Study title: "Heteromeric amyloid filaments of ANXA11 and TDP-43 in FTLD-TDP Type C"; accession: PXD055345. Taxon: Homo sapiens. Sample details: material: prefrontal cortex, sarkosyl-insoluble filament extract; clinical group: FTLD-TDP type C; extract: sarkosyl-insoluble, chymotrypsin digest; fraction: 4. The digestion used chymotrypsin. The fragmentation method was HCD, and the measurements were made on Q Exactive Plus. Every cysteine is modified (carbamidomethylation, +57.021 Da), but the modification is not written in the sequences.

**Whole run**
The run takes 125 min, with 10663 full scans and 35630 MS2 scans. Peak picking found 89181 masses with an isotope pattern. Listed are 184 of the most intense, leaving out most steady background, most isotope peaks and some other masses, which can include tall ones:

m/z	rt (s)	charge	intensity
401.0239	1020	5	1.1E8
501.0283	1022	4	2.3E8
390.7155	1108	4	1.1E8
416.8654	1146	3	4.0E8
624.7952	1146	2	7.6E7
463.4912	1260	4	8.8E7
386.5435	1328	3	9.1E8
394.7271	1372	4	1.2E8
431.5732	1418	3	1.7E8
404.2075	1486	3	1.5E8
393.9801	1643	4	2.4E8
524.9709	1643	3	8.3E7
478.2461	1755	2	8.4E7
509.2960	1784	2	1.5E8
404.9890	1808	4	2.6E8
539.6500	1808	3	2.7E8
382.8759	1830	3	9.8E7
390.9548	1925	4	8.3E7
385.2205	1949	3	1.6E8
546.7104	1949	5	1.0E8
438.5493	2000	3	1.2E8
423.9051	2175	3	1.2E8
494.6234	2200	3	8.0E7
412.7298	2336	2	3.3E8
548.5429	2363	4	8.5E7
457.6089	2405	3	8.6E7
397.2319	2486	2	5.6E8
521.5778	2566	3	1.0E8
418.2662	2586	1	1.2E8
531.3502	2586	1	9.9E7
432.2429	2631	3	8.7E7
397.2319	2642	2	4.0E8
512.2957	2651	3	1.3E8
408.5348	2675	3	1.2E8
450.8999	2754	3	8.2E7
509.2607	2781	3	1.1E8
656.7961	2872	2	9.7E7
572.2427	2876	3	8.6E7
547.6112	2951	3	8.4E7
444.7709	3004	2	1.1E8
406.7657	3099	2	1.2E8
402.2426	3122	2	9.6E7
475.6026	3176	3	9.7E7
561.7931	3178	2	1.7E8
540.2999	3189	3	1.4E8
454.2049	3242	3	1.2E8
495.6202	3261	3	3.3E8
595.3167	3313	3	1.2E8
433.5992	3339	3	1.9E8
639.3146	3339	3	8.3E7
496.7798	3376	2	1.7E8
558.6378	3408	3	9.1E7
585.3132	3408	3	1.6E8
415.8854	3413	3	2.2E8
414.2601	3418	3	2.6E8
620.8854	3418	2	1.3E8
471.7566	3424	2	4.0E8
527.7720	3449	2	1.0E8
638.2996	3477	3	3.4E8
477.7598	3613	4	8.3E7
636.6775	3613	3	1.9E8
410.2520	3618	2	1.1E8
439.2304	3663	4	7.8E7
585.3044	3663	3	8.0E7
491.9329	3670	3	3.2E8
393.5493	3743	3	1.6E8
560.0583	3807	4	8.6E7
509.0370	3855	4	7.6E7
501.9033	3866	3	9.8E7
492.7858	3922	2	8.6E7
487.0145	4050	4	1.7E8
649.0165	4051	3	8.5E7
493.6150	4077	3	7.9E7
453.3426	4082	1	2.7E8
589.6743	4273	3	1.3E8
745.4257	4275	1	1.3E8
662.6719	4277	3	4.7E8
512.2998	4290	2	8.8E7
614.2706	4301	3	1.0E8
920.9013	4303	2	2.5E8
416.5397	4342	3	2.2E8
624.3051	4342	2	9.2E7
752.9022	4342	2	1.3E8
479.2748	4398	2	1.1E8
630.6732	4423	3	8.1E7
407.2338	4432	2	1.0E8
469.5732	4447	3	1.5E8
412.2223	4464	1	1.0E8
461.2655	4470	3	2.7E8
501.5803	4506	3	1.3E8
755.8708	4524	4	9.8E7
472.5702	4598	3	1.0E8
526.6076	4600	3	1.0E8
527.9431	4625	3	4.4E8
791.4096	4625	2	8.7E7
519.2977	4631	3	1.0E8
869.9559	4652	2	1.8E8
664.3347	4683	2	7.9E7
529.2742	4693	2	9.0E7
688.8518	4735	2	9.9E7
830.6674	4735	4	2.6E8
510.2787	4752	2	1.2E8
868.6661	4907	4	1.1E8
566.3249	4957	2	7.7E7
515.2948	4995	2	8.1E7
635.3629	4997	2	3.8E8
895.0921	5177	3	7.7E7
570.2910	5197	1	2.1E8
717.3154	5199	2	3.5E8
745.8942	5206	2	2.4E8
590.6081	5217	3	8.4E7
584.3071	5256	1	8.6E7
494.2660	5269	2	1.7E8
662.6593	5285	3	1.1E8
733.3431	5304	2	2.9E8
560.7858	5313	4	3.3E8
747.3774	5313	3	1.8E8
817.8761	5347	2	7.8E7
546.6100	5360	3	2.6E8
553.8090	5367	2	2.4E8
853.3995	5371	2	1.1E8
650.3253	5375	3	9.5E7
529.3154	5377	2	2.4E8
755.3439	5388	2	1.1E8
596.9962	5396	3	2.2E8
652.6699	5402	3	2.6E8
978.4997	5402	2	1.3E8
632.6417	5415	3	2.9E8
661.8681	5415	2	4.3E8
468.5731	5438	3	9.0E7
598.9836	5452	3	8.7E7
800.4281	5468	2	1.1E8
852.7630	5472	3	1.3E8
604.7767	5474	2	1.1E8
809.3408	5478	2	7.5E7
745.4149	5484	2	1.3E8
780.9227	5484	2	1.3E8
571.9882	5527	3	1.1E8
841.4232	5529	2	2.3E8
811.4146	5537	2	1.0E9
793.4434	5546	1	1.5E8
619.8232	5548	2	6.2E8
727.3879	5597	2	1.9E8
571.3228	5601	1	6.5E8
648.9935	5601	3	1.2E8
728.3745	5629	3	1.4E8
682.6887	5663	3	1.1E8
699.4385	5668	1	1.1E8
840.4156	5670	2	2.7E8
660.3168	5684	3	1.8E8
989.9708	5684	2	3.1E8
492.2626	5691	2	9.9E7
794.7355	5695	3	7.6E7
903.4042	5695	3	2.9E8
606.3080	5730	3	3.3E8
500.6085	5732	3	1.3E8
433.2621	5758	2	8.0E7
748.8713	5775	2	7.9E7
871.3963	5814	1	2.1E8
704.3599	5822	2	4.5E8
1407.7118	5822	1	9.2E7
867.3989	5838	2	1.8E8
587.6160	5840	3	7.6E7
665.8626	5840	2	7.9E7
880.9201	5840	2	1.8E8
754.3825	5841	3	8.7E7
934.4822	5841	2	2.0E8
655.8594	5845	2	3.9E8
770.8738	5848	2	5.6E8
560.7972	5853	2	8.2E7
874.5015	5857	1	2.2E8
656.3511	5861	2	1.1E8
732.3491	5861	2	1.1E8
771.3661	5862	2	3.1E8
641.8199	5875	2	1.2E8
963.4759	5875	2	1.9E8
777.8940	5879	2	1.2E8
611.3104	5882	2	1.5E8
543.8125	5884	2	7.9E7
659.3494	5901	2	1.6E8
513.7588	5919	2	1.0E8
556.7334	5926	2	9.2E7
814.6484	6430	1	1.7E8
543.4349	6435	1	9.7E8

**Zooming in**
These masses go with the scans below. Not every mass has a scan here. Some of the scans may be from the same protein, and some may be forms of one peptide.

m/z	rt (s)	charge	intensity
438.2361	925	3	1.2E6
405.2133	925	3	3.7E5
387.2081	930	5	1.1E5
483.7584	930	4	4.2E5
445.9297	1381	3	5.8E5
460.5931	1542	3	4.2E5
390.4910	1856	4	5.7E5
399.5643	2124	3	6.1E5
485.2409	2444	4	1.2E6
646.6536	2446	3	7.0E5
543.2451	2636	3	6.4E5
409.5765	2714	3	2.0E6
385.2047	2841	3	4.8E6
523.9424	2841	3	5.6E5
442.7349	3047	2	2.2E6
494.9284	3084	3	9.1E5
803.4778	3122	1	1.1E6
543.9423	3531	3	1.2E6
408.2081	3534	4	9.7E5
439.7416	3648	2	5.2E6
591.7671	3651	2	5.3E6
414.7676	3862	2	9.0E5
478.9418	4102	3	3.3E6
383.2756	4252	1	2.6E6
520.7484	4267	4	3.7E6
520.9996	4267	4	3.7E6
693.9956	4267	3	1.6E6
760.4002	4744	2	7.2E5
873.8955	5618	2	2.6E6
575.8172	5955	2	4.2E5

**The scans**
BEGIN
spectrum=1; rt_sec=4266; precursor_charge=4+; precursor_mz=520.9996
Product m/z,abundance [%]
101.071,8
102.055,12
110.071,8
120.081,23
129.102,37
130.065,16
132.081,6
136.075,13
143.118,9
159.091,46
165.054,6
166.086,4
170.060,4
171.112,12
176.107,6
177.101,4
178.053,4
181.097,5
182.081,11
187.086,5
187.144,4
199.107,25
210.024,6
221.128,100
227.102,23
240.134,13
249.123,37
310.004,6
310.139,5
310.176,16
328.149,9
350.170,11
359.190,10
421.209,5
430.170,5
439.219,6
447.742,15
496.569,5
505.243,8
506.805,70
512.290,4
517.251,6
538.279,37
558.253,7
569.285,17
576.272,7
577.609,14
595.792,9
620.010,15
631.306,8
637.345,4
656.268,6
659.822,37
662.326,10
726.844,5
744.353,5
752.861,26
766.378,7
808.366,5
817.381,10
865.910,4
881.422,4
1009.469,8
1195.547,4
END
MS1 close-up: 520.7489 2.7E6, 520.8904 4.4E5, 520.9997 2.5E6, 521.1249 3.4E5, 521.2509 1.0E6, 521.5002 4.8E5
Peak annotations: y1 +Y = 182.081; y2 +K = 310.176; y3 +E = 439.219; y8^2 = 538.279; y8^3 = 359.190; y9^2 +D = 595.792; y10^2 +A = 631.306; y10^3 = 421.209; y11^2 +G = 659.822; y13^2 +EW = 817.381; y14^2 +P = 865.910; y14^3 = 577.609; b2 +TF = 249.123; b3 +T = 350.170; b5 +PE = 576.272; b13^2 = 752.861; b5-18 = 558.253; a2 = 221.128; int(TP-28) = 171.112; int(TP-18) = 181.097; int(TP) = 199.107; int(PE) = 227.102; int(TPE-18) = 310.139; int(TPE) = 328.149; int(WGAD) = 430.170; int(PEWGAD) = 656.268; imm. E = 102.055; imm. H = 110.071; imm. F = 120.081; imm. Y = 136.075; imm. W = 159.091
Interpretation: TFTPEWGADLRTEHEKY as its M+1 isotope
Probability: 99%
Not ruled out: none
From: Asparaginyl-tRNA synthetase (NARS2, Q96I59)

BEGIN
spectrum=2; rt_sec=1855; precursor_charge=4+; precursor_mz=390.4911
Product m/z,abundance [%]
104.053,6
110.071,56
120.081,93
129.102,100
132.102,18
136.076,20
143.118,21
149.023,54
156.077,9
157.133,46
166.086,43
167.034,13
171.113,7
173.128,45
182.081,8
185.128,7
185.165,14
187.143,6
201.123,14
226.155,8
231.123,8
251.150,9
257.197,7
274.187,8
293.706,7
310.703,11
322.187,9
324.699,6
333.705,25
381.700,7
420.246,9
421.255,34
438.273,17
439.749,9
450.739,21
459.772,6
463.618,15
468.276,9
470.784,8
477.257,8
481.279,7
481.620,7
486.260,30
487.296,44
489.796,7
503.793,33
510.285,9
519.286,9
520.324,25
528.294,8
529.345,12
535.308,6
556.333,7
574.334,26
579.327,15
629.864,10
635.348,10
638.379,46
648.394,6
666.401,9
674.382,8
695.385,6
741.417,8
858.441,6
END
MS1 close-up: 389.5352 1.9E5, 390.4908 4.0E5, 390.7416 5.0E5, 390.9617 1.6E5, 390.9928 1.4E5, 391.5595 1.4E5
Peak annotations: y1 +F = 166.086; y2 +R = 322.187; y3 +V = 421.255; y4 +V = 520.324; y5 +D = 635.348; y8^2 +KQQ = 510.285; y9^2 +K = 574.334; y10^2 +K = 638.379; y11^3 +I = 463.618; y12^3 +A = 487.296; b2 +VA = 171.113; y10-17^2 = 629.864; a2 = 143.118; imm. F = 120.081
Interpretation: VAIKKKQQDVVRF
Probability: 99%
Not ruled out: none
From: SH3 domain-binding glutamic acid-rich-like protein 2 (SH3BGRL2, Q9UJC5)

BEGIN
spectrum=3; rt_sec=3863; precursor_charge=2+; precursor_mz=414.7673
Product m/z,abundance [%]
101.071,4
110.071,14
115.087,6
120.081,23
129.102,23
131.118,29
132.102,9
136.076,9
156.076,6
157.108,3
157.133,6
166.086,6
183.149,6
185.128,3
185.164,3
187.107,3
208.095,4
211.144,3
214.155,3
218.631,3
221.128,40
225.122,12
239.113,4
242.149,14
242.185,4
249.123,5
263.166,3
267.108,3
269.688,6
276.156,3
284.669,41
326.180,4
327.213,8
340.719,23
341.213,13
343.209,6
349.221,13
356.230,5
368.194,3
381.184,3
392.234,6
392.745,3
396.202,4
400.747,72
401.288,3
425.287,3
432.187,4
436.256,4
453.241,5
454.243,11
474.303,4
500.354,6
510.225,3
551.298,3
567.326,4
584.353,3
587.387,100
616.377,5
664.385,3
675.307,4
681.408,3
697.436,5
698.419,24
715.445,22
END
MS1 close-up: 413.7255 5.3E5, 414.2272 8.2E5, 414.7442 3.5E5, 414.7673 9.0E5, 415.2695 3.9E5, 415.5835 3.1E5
Peak annotations: y1 +L = 132.102; y3 +RI = 401.288; y4 +V = 500.354; y5 +S = 587.387; y6 +Q = 715.445; b2 +LQ = 242.149; b5 +SVR = 584.353; b6 +I = 697.436; b6^2 = 349.221; y6-17 = 698.419; b2-17 = 225.122; b5-17 = 567.326; a2 = 214.155; int(SVR) = 343.209; imm. Q = 101.071
Interpretation: LQSVRIL
Probability: 99%
Not ruled out: none
From: Chaperone Ric-8A (RIC8A, Q9NPQ8)

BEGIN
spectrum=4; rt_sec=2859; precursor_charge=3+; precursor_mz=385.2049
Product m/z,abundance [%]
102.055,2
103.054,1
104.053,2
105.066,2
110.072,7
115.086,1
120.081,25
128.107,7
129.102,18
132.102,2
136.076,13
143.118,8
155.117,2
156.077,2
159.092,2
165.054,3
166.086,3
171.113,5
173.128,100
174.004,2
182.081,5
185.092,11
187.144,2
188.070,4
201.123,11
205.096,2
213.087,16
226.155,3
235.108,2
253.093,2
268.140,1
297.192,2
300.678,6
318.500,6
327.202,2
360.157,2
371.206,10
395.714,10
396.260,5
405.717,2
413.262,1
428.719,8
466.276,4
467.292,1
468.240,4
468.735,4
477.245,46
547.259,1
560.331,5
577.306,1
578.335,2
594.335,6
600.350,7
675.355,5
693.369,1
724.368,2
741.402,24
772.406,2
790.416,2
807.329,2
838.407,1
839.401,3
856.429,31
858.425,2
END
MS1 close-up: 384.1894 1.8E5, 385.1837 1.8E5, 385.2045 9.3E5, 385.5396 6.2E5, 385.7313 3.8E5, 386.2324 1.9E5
Peak annotations: y1 +Y = 182.081; y3 +RK = 466.276; y4 +Q = 594.335; y5 +F = 741.402; y5^2 = 371.206; y6 +D = 856.429; y6^2 = 428.719; y7^2 +P = 477.245; y7^3 = 318.500; b2 +SI = 201.123; y4-17 = 577.306; y6-17 = 839.401; y7-18^2 = 468.240; y7-17^2 = 468.735; a2 = 173.128; int(PD-28) = 185.092; int(PD) = 213.087; int(PDF) = 360.157; int(QRK) = 413.262; int(DFQR) = 547.259; int(FQRK) = 560.331; int(PDFQRK) = 772.406; imm. F = 120.081; imm. Y = 136.076
Interpretation: SIPDFQRKY
Probability: 99%
Not ruled out: none
From: Ubiquitin carboxyl-terminal hydrolase 5 (USP5, P45974)

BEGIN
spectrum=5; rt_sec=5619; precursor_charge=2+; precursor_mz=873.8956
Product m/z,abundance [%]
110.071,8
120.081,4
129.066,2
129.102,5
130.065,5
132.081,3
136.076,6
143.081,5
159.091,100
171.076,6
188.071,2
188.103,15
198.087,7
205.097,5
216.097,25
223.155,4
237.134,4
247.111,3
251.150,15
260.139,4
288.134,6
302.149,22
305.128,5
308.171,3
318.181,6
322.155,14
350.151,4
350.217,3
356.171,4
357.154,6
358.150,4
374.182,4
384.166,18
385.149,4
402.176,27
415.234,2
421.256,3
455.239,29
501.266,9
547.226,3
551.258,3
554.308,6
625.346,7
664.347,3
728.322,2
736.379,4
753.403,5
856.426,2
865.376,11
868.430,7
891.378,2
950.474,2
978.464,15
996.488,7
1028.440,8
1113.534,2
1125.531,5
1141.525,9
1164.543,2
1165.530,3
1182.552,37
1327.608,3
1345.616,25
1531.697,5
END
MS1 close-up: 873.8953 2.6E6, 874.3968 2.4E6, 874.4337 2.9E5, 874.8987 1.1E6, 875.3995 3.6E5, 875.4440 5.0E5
Peak annotations: y1 +W = 205.097; y2 +L = 318.181; y3 +H = 455.239; y4 +V = 554.308; y5 +A = 625.346; y6 +Q = 753.403; y7 +D = 868.430; y8 +Q = 996.488; y9 +E = 1125.531; y10 +G = 1182.552; y11 +Y = 1345.616; y12 +W = 1531.697; b2 +NT = 216.097; b3 +W = 402.176; y6-17 = 736.379; y10-18 = 1164.543; y10-17 = 1165.530; y11-18 = 1327.608; b2-18 = 198.087; b3-18 = 384.166; b3-17 = 385.149; b4-18 = 547.226; a2 = 188.103; a3 = 374.182; p-17^2 = 865.376; int(HL-28) = 223.155; int(VH) = 237.134; int(HL) = 251.150; int(TW-28) = 260.139; int(TW) = 288.134; int(AVH) = 308.171; int(WY-28) = 322.155; int(WY) = 350.151; int(VHL) = 350.217; int(AVHL) = 421.256; imm. H = 110.071; imm. Y = 136.076; imm. W = 159.091
Interpretation: NTWYGEQDQAVHLW
Probability: 99%
Not ruled out: none
From: Protein NipSnap homolog 1 (NIPSNAP1, Q9BPW8) (or a close relative)

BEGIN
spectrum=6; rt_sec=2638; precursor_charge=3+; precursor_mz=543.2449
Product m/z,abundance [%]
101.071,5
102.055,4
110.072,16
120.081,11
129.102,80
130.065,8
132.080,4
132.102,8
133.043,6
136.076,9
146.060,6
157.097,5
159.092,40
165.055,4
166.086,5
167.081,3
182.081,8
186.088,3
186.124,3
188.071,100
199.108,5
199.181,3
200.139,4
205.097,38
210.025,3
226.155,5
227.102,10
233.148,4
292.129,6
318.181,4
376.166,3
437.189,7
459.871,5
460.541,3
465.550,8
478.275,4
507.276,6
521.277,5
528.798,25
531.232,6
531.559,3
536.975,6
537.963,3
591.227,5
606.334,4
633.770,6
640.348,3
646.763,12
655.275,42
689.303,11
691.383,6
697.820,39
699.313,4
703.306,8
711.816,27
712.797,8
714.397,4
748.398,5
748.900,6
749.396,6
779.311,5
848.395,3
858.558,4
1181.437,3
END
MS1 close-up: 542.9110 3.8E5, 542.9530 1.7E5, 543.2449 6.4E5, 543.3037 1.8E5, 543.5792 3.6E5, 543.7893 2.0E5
Peak annotations: y1 +W = 205.097; y2 +L = 318.181; b3 +KCS = 376.166; b6 +KCD = 779.311; b10^2 = 655.275; b11^2 +L = 711.816; b10-17^2 = 646.763; b11-17^2 = 703.306; int(MREN) = 531.232; imm. E = 102.055; imm. C(cam) = 133.043; imm. W = 159.092
Interpretation: KCSKCDMRENLW as its M+1 isotope
Probability: 90%
Not ruled out: none
From: Ubiquitin carboxyl-terminal hydrolase 5 (USP5, P45974)

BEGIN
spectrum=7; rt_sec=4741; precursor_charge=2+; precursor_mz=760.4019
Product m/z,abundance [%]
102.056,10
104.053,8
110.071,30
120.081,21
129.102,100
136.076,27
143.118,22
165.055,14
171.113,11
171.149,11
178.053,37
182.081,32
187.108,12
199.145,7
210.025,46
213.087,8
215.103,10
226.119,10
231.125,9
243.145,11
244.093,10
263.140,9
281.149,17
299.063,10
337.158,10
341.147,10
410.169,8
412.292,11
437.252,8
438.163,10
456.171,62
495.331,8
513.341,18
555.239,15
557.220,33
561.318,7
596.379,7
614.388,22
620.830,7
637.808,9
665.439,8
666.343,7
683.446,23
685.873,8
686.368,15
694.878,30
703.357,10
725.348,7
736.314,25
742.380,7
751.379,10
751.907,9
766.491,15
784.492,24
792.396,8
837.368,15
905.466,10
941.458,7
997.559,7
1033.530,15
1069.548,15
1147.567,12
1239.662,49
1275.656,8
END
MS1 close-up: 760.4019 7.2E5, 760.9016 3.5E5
Peak annotations: y1 +Y = 182.081; y2 +V = 281.149; y7 = 736.314; y8 +T = 837.368; b2 +AV = 171.113; b4 +KL = 412.292; b7 +GTI = 683.446; b8 +T = 784.492; b13 = 1239.662; y2-18 = 263.140; y13-18^2 = 666.343; b7-18 = 665.439; a2 = 143.118; int(DGA) = 244.093; int(PDGA) = 341.147; int(PDGAD) = 456.171; int(PDGADV) = 555.239; imm. Y = 136.076
Interpretation: AVKLGTITPDGADVY
Probability: 90%
Not ruled out: none
From: Ubiquitin carboxyl-terminal hydrolase 5 (USP5, P45974) (or a close relative)

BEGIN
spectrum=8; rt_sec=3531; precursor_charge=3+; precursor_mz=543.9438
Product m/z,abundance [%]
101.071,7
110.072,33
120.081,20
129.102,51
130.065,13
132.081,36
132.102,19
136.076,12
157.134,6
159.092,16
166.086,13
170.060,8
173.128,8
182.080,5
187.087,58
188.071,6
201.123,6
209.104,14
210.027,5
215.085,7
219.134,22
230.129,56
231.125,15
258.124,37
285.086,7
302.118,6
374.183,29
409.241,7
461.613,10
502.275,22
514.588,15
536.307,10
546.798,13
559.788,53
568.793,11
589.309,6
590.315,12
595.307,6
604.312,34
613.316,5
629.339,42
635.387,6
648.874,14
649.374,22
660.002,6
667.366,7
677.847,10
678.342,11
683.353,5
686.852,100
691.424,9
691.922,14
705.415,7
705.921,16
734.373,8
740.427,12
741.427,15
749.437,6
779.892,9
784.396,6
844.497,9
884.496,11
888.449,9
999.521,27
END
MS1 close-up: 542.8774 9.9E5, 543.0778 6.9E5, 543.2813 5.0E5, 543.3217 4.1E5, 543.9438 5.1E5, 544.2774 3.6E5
Peak annotations: y1 +F = 166.086; y3 +HA = 374.183; y4 +K = 502.275; y5 +S = 589.309; y9^2 = 536.307; y11^2 +GE = 629.339; y12^2 +D = 686.852; y13^2 +W = 779.892; b2 +AW = 258.124; y12-18^2 = 677.847; y12-17^2 = 678.342; a2 = 230.129; imm. Q = 101.071; imm. H = 110.072; imm. F = 120.081; imm. W = 159.092
Interpretation: AWDGEVRQVSKHAF
Probability: 99%
Not ruled out: none
From: Ubiquitin carboxyl-terminal hydrolase 5 (USP5, P45974)

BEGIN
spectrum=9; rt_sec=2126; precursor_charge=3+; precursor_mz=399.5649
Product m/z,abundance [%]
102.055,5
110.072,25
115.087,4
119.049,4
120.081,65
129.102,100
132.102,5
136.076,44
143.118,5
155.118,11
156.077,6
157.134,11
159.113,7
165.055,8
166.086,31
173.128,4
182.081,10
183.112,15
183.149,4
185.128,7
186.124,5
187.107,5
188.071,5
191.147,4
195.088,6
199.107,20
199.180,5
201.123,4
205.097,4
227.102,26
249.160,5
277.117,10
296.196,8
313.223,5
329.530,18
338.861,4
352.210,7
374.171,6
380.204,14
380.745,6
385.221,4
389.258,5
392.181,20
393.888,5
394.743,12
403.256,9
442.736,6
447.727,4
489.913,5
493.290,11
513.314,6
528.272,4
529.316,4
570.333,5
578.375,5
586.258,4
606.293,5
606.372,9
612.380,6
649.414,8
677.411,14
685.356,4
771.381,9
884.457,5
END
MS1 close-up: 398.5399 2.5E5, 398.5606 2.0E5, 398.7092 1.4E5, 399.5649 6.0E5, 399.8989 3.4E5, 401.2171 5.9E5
Peak annotations: y1 +F = 166.086; y3 +PE = 392.181; y5 +GH = 586.258; y7 +GK = 771.381; y8 +I = 884.457; y8^2 = 442.736; b3 +KAL = 313.223; b8^2 = 403.256; y2-18 = 277.117; y3-18 = 374.171; b2-17 = 183.112; b3-17 = 296.196; b8-17^2 = 394.743; p-17^3 = 393.888; int(GKGH) = 380.204; imm. E = 102.055; imm. H = 110.072; imm. F = 120.081
Interpretation: KALIGKGHPEF
Probability: 99%
Not ruled out: none
From: Ubiquitin carboxyl-terminal hydrolase 5 (USP5, P45974)

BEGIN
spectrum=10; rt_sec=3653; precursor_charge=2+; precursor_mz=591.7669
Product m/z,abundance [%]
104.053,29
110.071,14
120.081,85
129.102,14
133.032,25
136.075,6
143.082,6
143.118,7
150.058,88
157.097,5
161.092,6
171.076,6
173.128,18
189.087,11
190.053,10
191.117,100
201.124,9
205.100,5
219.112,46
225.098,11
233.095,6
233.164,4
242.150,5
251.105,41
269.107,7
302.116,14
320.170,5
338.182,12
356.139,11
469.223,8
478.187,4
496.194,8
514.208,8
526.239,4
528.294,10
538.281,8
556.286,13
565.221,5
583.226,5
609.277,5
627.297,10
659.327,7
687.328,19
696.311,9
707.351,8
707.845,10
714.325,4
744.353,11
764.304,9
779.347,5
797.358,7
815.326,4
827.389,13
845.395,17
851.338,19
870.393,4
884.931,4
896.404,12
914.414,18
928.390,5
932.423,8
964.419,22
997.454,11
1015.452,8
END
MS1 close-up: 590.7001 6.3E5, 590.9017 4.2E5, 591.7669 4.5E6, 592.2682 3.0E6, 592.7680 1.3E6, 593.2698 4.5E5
Peak annotations: y1 +M = 150.058; y2 +T = 251.105; y7 = 764.304; y8 +S = 851.338; y9 +I = 964.419; b2 +AF = 219.112; b5 +ISH = 556.286; b6 +M = 687.328; b7 +G = 744.353; b8 +T = 845.395; b9 +S = 932.423; y2-18 = 233.095; b5-18 = 538.281; b8-18 = 827.389; b9-18 = 914.414; a2 = 191.117; a5 = 528.294; a6 = 659.327; int(TS-28) = 161.092; int(TS-18) = 171.076; int(IS-28) = 173.128; int(TS) = 189.087; int(IS) = 201.124; int(SH) = 225.098; int(HM) = 269.107; int(ISH-18) = 320.170; int(ISH) = 338.182; int(SHM) = 356.139; int(ISHM) = 469.223; imm. M = 104.053; imm. H = 110.071; imm. F = 120.081
Interpretation: AFISHMGTSTM
Probability: 99%
Not ruled out: none
From: Ubiquitin carboxyl-terminal hydrolase 5 (USP5, P45974) (or a close relative)

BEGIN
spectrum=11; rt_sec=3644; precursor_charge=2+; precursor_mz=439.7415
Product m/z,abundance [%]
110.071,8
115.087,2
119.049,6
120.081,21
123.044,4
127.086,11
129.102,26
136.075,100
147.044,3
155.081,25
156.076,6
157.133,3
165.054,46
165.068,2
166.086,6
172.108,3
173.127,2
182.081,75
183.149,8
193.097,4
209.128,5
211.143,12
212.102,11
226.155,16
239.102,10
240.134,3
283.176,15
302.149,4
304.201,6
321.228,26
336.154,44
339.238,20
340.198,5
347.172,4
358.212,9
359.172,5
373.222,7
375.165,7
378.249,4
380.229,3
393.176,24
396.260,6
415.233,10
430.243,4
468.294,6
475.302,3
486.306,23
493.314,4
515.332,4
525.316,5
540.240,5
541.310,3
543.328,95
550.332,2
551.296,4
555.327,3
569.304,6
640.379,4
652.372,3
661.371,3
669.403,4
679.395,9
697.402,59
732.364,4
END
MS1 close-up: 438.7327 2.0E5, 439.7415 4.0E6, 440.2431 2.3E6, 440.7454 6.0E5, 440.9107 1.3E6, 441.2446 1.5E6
Peak annotations: y1 +Y = 182.081; y2 +G = 239.102; y3 +P = 336.154; y4 +G = 393.176; y5 +F = 540.240; b2 +KP = 226.155; b3 +L = 339.238; b4 +F = 486.306; b5 +G = 543.328; b6 +P = 640.379; b7 +G = 697.402; y4-18 = 375.165; b2-17 = 209.128; b3-18 = 321.228; b4-18 = 468.294; b5-18 = 525.316; b7-18 = 679.395; b7-18^2 = 340.198; a5 = 515.332; a7 = 669.403; int(GP-28) = 127.086; int(GP) = 155.081; int(PL-28) = 183.149; int(PL) = 211.143; int(GPG) = 212.102; int(FGP) = 302.149; int(PLF) = 358.212; int(FGPG) = 359.172; int(PLFG) = 415.233; int(PLFGPG) = 569.304; imm. F = 120.081; imm. Y = 136.075
Interpretation: KPLFGPGY
Probability: 99%
Not ruled out: none
From: Ubiquitin carboxyl-terminal hydrolase 5 (USP5, P45974)

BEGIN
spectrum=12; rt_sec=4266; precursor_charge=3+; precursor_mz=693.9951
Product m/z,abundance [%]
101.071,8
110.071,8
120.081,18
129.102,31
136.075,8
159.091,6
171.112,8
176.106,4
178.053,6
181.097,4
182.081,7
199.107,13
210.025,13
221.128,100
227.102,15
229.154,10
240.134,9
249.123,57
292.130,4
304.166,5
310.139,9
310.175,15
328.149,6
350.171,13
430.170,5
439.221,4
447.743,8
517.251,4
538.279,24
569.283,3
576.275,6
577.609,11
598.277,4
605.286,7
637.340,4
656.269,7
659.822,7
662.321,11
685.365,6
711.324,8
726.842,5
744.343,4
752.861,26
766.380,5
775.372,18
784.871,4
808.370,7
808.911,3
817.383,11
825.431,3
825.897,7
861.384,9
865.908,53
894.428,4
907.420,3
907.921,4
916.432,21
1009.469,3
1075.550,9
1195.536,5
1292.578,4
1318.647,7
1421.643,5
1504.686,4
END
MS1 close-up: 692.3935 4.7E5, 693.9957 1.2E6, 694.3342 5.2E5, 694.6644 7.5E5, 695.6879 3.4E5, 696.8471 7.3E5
Peak annotations: y1 +Y = 182.081; y2 +K = 310.175; y3 +E = 439.221; y8 = 1075.550; y8^2 = 538.279; y11 +GAD = 1318.647; y11^2 = 659.822; y13^2 +EW = 817.383; y14^2 +P = 865.908; y14^3 = 577.609; y15^2 +T = 916.432; b2 +TF = 249.123; b3 +T = 350.171; b13^2 = 752.861; y13-18^2 = 808.370; y15-18^2 = 907.420; y15-17^2 = 907.921; a2 = 221.128; int(TP-28) = 171.112; int(TP-18) = 181.097; int(TP) = 199.107; int(PE) = 227.102; int(TPE-18) = 310.139; int(TPE) = 328.149; int(WGAD) = 430.170; int(PEWGAD) = 656.269; imm. H = 110.071; imm. F = 120.081; imm. Y = 136.075; imm. W = 159.091
Interpretation: TFTPEWGADLRTEHEKY
Probability: 99%
Not ruled out: none
From: Asparaginyl-tRNA synthetase (NARS2, Q96I59)

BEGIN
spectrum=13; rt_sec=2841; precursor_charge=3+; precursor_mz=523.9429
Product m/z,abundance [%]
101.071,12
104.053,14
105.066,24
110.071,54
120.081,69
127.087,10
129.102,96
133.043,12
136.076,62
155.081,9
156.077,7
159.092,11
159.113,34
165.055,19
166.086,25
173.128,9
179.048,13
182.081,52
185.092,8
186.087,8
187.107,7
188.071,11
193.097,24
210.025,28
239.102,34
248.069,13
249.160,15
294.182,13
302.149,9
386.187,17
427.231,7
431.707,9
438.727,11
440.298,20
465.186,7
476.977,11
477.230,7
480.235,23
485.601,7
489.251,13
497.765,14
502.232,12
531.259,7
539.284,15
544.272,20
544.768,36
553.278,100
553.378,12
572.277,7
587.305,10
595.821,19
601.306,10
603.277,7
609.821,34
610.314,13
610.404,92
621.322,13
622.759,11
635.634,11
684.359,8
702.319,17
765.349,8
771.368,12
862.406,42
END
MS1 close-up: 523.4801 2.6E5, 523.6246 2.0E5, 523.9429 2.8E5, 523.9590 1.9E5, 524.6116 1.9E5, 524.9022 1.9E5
Peak annotations: y1 +Y = 182.081; y2 +G = 239.102; b5 = 621.322; b9^2 = 489.251; b10^2 +Q = 553.278; b11^2 +I = 609.821; b10-18^2 = 544.272; b10-17^2 = 544.768; b11-17^2 = 601.306; a1 = 101.071; imm. H = 110.071; imm. Y = 136.076
Interpretation: QAQRHPTTGQILGY
Probability: 90%
Not ruled out: none
From: Superkiller complex protein 2 (SKIC2, Q15477)

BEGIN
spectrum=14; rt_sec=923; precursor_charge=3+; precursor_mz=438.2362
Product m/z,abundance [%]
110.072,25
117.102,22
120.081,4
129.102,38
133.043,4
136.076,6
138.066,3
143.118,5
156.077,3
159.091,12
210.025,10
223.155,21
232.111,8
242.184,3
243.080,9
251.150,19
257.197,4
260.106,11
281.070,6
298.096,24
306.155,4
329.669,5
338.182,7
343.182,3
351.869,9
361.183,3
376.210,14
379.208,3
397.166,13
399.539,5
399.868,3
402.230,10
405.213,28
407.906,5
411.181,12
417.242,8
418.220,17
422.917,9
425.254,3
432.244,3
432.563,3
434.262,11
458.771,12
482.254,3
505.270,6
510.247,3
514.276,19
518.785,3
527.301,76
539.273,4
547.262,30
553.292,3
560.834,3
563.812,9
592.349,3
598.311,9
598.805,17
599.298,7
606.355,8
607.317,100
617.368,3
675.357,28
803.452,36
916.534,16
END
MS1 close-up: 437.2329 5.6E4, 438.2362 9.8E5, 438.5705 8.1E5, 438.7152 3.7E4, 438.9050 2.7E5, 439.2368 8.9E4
Peak annotations: y3 +GRW = 418.220; y4 +E = 547.262; y5 +K = 675.357; y5^2 = 338.182; y6 +K = 803.452; y6^2 = 402.230; y7 +I = 916.534; y7^2 = 458.771; y8^2 +H = 527.301; y8^3 = 351.869; y9^2 +C = 607.317; y9^3 = 405.213; b2 +VC = 260.106; b3 +H = 397.166; b4 +I = 510.247; y5-17^2 = 329.669; y8-17^2 = 518.785; y9-18^2 = 598.311; y9-17^2 = 598.805; a2 = 232.111; a4 = 482.254; p-17^3 = 432.563; int(HI-28) = 223.155; int(IK) = 242.184; int(HI) = 251.150; int(KK) = 257.197; int(CH) = 298.096; int(CHI) = 411.181; int(CHIK) = 539.273; imm. H = 110.072; imm. C(cam) = 133.043; imm. W = 159.091
Interpretation: VCHIKKEGRW
Probability: 99%
Not ruled out: none
From: Ubiquitin carboxyl-terminal hydrolase 5 (USP5, P45974)

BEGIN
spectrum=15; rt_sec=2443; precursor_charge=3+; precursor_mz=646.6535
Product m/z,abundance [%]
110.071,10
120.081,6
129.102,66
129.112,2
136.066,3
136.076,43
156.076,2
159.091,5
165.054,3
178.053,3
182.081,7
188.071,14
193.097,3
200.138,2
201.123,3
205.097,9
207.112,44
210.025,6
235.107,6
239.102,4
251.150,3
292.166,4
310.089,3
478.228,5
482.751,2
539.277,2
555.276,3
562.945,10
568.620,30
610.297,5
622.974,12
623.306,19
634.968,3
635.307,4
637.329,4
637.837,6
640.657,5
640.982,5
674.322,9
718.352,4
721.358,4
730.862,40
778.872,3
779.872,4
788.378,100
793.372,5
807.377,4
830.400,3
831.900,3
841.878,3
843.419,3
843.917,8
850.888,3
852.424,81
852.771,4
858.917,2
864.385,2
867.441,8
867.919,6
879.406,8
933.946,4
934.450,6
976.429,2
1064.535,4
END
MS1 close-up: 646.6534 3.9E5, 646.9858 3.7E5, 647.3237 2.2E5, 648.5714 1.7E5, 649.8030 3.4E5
Peak annotations: y1 +W = 205.097; y10^2 = 610.297; y11^2 +Q = 674.322; y12^2 +L = 730.862; y13^2 +D = 788.378; y14^2 +K = 852.424; y14^3 = 568.620; y15^2 +Y = 933.946; y15^3 = 622.974; b2 +AY = 235.107; b4 +KD = 478.228; y13-17^2 = 779.872; y14-18^2 = 843.419; y14-17^2 = 843.917; b15-17^2 = 858.917; a2 = 207.112; p-17^3 = 640.982; int(YK) = 292.166; imm. R = 129.112; imm. Y = 136.076; imm. W = 159.091; y15^3 iso1 = 623.306; y15^2 iso1 = 934.450
Interpretation: AYKDLQSREETRNAAW
Probability: 99%
Not ruled out: none
From: Protein NipSnap homolog 1 (NIPSNAP1, Q9BPW8)

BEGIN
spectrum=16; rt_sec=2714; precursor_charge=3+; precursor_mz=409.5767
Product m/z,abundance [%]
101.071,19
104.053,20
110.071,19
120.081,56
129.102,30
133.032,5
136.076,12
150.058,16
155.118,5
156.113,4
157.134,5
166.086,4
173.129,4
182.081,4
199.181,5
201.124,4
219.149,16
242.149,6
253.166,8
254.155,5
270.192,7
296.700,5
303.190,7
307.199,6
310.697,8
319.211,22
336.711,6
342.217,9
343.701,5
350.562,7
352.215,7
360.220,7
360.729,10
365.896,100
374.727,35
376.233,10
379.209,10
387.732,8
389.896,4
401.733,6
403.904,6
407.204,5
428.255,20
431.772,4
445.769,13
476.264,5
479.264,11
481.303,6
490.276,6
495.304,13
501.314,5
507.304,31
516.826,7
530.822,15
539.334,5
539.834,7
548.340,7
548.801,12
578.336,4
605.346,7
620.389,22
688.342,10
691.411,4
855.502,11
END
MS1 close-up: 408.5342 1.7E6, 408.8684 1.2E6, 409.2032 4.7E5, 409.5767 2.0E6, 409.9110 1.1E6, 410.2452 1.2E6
Peak annotations: y1 +M = 150.058; y4 +RVA = 476.264; y6 +PD = 688.342; y8^2 +LR = 479.264; b2 +LR = 270.192; b6^2 = 376.233; b9^2 +RVA = 539.334; y9-17^2 = 548.801; b2-17 = 253.166; b7-17^2 = 445.769; b8-17^2 = 495.304; b9-17^2 = 530.822; p-17^3 = 403.904; imm. M = 104.053; b9^2 iso1 = 539.834
Interpretation: LRLRPDRVAM
Probability: 45%
Not ruled out: KSTPIPILGVAM (confidence 15%)
Another sequence also explains some of the peaks.

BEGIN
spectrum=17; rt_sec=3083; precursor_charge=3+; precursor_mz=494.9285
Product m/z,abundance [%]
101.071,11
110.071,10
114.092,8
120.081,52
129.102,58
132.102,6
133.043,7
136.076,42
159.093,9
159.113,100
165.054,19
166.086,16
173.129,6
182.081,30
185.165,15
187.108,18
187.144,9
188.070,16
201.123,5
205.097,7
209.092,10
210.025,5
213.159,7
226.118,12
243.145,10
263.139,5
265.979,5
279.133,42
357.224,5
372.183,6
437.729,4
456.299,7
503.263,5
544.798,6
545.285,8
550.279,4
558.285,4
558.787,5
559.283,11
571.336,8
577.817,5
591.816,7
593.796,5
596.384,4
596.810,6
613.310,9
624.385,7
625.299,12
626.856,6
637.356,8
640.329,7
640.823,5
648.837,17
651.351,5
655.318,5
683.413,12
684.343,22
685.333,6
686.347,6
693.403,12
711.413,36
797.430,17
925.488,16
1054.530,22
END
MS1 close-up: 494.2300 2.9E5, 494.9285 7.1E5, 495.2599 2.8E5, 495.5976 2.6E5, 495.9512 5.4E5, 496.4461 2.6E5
Peak annotations: y1 +Y = 182.081; y5 = 613.310; y6 +A = 684.343; y7 +L = 797.430; y8 +Q = 925.488; y9 +E = 1054.530; y10^2 +K = 591.816; y11^2 +N = 648.837; b2 +SV = 187.108; b5 +NKE = 558.285; b6 +Q = 686.347; b11^2 = 577.817; b12^2 +F = 651.351; y11-17^2 = 640.329; a2 = 159.113; int(GF) = 205.097; int(NK) = 243.145; imm. Q = 101.071; imm. F = 120.081; imm. Y = 136.076
Interpretation: SVNKEQLARAGFY
Probability: 99%
Not ruled out: none
From: Baculoviral IAP repeat-containing protein 8 (BIRC8, Q96P09) (or a close relative)

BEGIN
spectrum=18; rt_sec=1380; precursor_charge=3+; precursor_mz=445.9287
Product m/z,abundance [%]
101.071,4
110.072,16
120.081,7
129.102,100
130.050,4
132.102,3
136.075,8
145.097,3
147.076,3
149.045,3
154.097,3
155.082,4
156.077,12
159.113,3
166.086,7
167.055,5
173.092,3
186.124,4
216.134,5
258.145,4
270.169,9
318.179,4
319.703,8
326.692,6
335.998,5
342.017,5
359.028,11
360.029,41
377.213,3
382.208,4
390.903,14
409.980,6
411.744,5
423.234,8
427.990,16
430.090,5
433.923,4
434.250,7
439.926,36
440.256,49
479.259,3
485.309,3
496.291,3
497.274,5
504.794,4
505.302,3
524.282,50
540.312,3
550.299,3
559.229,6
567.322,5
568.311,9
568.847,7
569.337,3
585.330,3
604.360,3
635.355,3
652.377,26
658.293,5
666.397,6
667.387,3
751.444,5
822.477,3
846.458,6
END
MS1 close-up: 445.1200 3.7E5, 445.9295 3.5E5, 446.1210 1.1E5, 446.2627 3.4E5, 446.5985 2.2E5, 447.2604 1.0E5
Peak annotations: y1 +F = 166.086; y3 +TR = 423.234; y4 +T = 524.282; y5 +K = 652.377; y5^2 = 326.692; y6 +V = 751.444; y7 +A = 822.477; y7^2 = 411.744; y9^2 +SV = 504.794; y10^2 +K = 568.847; y11^2 +A = 604.360; b6 = 585.330; y5-17 = 635.355; y5-17^2 = 318.179; b5-18 = 496.291; b5-17 = 497.274; b6-18 = 567.322; b6-17 = 568.311; b7-18 = 666.397; a1 = 101.071; p-18^3 = 439.926; p-17^3 = 440.256; int(KS) = 216.134; int(SVA) = 258.145; imm. F = 120.081
Interpretation: QAKSVAVKTTRF
Probability: 99%
Not ruled out: none
From: Ubiquitin carboxyl-terminal hydrolase 5 (USP5, P45974)

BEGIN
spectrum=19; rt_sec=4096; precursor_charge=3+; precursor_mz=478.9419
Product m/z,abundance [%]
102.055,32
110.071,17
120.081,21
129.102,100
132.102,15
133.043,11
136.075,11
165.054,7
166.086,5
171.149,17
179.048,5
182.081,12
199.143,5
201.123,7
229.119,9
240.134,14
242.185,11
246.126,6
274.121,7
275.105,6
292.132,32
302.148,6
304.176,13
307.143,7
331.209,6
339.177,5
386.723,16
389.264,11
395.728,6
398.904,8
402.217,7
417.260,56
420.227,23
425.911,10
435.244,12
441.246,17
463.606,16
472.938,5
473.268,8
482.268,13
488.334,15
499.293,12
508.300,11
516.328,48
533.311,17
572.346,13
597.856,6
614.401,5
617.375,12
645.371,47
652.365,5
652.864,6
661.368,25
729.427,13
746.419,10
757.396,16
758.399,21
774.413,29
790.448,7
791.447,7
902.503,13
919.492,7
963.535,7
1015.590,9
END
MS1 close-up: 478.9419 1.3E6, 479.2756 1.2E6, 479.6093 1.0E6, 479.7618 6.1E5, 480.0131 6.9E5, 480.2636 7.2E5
Peak annotations: y1 +L = 132.102; y2 +C = 292.132; y3 +K = 420.227; y4 +I = 533.311; y5^2 +K = 331.209; y6 +E = 790.448; y6^2 = 395.728; y7 +E = 919.492; b2 +RF = 304.176; b3 +L = 417.260; b4 +V = 516.328; b5 +E = 645.371; b6 +E = 774.413; b7 +K = 902.503; b8 +I = 1015.590; b8^2 = 508.300; b9^2 +K = 572.346; b10^2 +C = 652.365; y2-18 = 274.121; y3-18 = 402.217; y6-18^2 = 386.723; a3 = 389.264; a4 = 488.334; a5 = 617.375; a6 = 746.419; p-18^3 = 472.938; p-17^3 = 473.268; int(VE-28) = 201.123; int(VE) = 229.119; int(KI) = 242.185; imm. E = 102.055; imm. F = 120.081; imm. C(cam) = 133.043; b10^2 iso1 = 652.864
Interpretation: RFLVEEKIKCL
Probability: 99%
Not ruled out: none
From: Ubiquitin carboxyl-terminal hydrolase 5 (USP5, P45974)

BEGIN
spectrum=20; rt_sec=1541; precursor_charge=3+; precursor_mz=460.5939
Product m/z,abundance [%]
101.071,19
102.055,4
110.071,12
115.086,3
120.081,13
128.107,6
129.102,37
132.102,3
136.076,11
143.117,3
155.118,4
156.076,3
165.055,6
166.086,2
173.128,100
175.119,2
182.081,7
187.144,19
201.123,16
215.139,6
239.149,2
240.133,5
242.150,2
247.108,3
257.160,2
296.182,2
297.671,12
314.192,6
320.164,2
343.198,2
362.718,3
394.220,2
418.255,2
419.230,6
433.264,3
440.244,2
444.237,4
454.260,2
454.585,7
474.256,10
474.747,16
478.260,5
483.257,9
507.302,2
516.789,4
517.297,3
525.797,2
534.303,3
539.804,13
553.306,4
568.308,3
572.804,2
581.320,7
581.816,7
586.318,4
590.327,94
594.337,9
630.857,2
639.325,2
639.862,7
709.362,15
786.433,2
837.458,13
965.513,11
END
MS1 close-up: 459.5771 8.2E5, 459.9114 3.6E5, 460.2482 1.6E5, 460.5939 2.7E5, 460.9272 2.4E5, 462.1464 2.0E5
Peak annotations: y1 +F = 166.086; y4 +KRG = 507.302; y5 +S = 594.337; y5^2 = 297.671; y6 +D = 709.362; y7 +K = 837.458; y7^2 = 419.230; y8 +Q = 965.513; y8^2 = 483.257; y9^2 +L = 539.804; y10^2 +T = 590.327; y11^2 +V = 639.862; b2 +TV = 201.123; b7 = 786.433; y8-18^2 = 474.256; y8-17^2 = 474.747; y10-18^2 = 581.320; y10-17^2 = 581.816; y11-18^2 = 630.857; a2 = 173.128; p-18^3 = 454.585; int(TL-28) = 187.144; int(TL) = 215.139; int(LQ) = 242.150; int(QK) = 257.160; int(TLQ) = 343.198; imm. Q = 101.071; imm. F = 120.081
Interpretation: TVTLQKDSKRGF
Probability: 99%
Not ruled out: none
From: Tight junction protein 2 (TJP2, Q9UDY2)

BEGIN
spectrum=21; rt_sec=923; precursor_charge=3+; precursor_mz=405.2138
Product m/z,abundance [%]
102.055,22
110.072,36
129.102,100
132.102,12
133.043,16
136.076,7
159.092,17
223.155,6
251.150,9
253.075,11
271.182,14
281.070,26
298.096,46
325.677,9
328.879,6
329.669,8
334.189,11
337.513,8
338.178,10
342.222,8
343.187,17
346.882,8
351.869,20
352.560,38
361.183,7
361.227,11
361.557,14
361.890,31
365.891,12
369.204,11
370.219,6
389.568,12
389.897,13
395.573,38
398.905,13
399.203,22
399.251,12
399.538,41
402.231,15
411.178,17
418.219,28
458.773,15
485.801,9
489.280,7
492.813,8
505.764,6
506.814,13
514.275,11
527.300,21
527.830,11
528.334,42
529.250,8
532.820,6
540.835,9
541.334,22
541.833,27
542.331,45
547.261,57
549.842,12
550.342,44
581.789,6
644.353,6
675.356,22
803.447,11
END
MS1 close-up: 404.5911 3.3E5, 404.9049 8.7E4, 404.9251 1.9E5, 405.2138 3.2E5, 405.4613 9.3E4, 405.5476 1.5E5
Relative to scan 14, the neutral mass is about 99.07 Da lighter. The two peak together, so the shorter may have broken off the longer in the ion source. The peaks in common include that scan's y4, y5, y5^2, y6, y6^2, y7^2, y8^2 and y8^3. Shifted by that mass: scan 14's b3 to 298.096 (b2 here), b4 to 411.178 (b3 here).
Peak annotations: y3 +GRW = 418.219; y4 +E = 547.261; y5 +K = 675.356; y5^2 = 338.178; y6 +K = 803.447; y6^2 = 402.231; y7^2 +I = 458.773; y8^2 +H = 527.300; y8^3 = 351.869; b2 +CH = 298.096; b3 +I = 411.178; b5^2 +KK = 334.189; y2-18 = 343.187; y4-18 = 529.250; y5-17^2 = 329.669; b5-17^2 = 325.677; a1 = 133.043; p-18^3 = 399.203; p-17^3 = 399.538; imm. E = 102.055; imm. H = 110.072; imm. W = 159.092
Interpretation: CHIKKEGRW
Probability: 99%
Not ruled out: none
From: Ubiquitin carboxyl-terminal hydrolase 5 (USP5, P45974) (or a close relative)

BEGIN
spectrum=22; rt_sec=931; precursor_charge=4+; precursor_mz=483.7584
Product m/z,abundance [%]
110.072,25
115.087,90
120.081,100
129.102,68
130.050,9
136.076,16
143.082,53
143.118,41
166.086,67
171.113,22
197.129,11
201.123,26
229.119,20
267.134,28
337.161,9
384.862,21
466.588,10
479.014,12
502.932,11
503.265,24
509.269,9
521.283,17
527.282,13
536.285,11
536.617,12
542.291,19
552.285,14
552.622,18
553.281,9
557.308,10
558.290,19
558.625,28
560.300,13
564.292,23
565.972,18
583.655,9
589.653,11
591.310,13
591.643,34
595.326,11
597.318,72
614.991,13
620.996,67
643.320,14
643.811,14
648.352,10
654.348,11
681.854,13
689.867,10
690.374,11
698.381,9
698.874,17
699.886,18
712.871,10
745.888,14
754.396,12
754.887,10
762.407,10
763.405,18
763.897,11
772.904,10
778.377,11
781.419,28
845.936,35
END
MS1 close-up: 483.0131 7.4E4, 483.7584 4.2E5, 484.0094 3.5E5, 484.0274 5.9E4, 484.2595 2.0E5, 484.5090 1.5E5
Peak annotations: y1 +F = 166.086; y2 +T = 267.134; y9^2 = 553.281; y11^2 +KE = 681.854; y12^2 +K = 745.888; y13^2 +A = 781.419; y13^3 = 521.283; y14^2 +E = 845.936; y14^3 = 564.292; y15^3 +V = 597.318; y16^3 +A = 620.996; b2 +AA = 143.082; b16^3 = 589.653; y13-17^2 = 772.904; a2 = 115.087; int(AV-28) = 143.118; int(AV) = 171.113; int(VE-28) = 201.123; int(VE) = 229.119; int(HAQ) = 337.161; imm. H = 110.072; imm. F = 120.081
Interpretation: AAVEAKKERMSKHAQTF
Probability: 98%
Not ruled out: none
From: Superkiller complex protein 2 (SKIC2, Q15477)

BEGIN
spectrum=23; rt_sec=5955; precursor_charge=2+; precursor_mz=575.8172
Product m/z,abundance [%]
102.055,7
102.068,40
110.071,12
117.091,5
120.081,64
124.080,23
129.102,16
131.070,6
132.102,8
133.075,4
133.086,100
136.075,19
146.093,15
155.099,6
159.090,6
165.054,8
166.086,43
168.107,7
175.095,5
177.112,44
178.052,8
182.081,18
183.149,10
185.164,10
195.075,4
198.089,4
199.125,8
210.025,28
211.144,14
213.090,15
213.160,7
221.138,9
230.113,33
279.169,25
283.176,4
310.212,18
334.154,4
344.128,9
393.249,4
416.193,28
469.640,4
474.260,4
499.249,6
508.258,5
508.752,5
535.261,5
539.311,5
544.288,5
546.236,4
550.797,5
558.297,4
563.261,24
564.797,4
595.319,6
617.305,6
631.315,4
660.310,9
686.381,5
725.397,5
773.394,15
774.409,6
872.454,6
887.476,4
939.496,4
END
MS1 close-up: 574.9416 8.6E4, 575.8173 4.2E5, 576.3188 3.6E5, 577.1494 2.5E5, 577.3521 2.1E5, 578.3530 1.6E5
Peak annotations: y1 +F = 166.086; y2 +I = 279.169; b2 +TQ = 230.113; b3 +W = 416.193; b4 +F = 563.261; b5 +P = 660.310; b6 +I = 773.394; b7 +V = 872.454; b2-17 = 213.090; b4-17 = 546.236; a4 = 535.261; int(PIV) = 310.212; int(WFPI) = 544.288; imm. F = 120.081; imm. W = 159.090
Interpretation: TQWFPIVIF
Probability: 99%
Not ruled out: none
From: Tight junction protein 2 (TJP2, Q9UDY2)

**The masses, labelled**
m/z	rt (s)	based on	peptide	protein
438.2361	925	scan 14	VCHIKKEGRW	USP5
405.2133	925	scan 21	CHIKKEGRW	USP5 (or a close relative)
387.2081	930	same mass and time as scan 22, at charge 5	AAVEAKKERMSKHAQTF	SKIC2
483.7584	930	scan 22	AAVEAKKERMSKHAQTF	SKIC2
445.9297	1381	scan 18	QAKSVAVKTTRF	USP5
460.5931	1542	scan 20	TVTLQKDSKRGF	TJP2
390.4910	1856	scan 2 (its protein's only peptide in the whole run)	VAIKKKQQDVVRF	SH3BGRL2 (rests on one peptide)
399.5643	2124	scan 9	KALIGKGHPEF	USP5
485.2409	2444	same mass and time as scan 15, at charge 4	AYKDLQSREETRNAAW	NIPSNAP1
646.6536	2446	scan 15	AYKDLQSREETRNAAW	NIPSNAP1
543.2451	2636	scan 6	KCSKCDMRENLW as its M+1 isotope	USP5
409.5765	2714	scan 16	LRLRPDRVAM (only a guess)	-
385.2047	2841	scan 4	SIPDFQRKY	USP5
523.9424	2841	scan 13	QAQRHPTTGQILGY	SKIC2
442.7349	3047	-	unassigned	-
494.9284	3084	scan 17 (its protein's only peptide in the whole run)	SVNKEQLARAGFY	BIRC8 (or a close relative) (rests on one peptide)
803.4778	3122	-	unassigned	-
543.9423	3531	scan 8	AWDGEVRQVSKHAF	USP5
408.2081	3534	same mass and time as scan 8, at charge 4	AWDGEVRQVSKHAF	USP5
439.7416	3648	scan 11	KPLFGPGY	USP5
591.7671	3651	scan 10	AFISHMGTSTM	USP5 (or a close relative)
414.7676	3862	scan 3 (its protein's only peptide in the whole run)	LQSVRIL	RIC8A (rests on one peptide)
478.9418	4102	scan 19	RFLVEEKIKCL	USP5
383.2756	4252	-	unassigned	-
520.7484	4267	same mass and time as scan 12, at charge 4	TFTPEWGADLRTEHEKY	NARS2
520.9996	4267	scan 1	TFTPEWGADLRTEHEKY as its M+1 isotope	NARS2
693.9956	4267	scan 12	TFTPEWGADLRTEHEKY	NARS2
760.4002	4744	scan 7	AVKLGTITPDGADVY	USP5 (or a close relative)
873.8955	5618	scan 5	NTWYGEQDQAVHLW	NIPSNAP1 (or a close relative)
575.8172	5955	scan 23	TQWFPIVIF	TJP2

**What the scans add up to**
- Scans 4, 6, 7, 8, 9, 10, 11, 14, 18, 19 and 21: 11 peptides of Ubiquitin carboxyl-terminal hydrolase 5 (USP5, P45974). These scans cover residues 168-181, 198-209, 245-259, 318-325, 346-354, 418-428, 462-472, 551-562, 805-815 and 820-829 of its 858 residues. 3 of the peptides could also come from a close relative.
- Scans 5 and 15: 2 peptides of Protein NipSnap homolog 1 (NIPSNAP1, Q9BPW8). These scans cover residues 113-126 and 236-251 of its 284 residues. 1 of the peptides could also come from a close relative.
- Scans 13 and 22: 2 peptides of Superkiller complex protein 2 (SKIC2, Q15477). These scans cover residues 103-116 and 520-536 of its 1246 residues.
- Scans 20 and 23: 2 peptides of Tight junction protein 2 (TJP2, Q9UDY2). These scans cover residues 33-44 and 804-812 of its 1190 residues.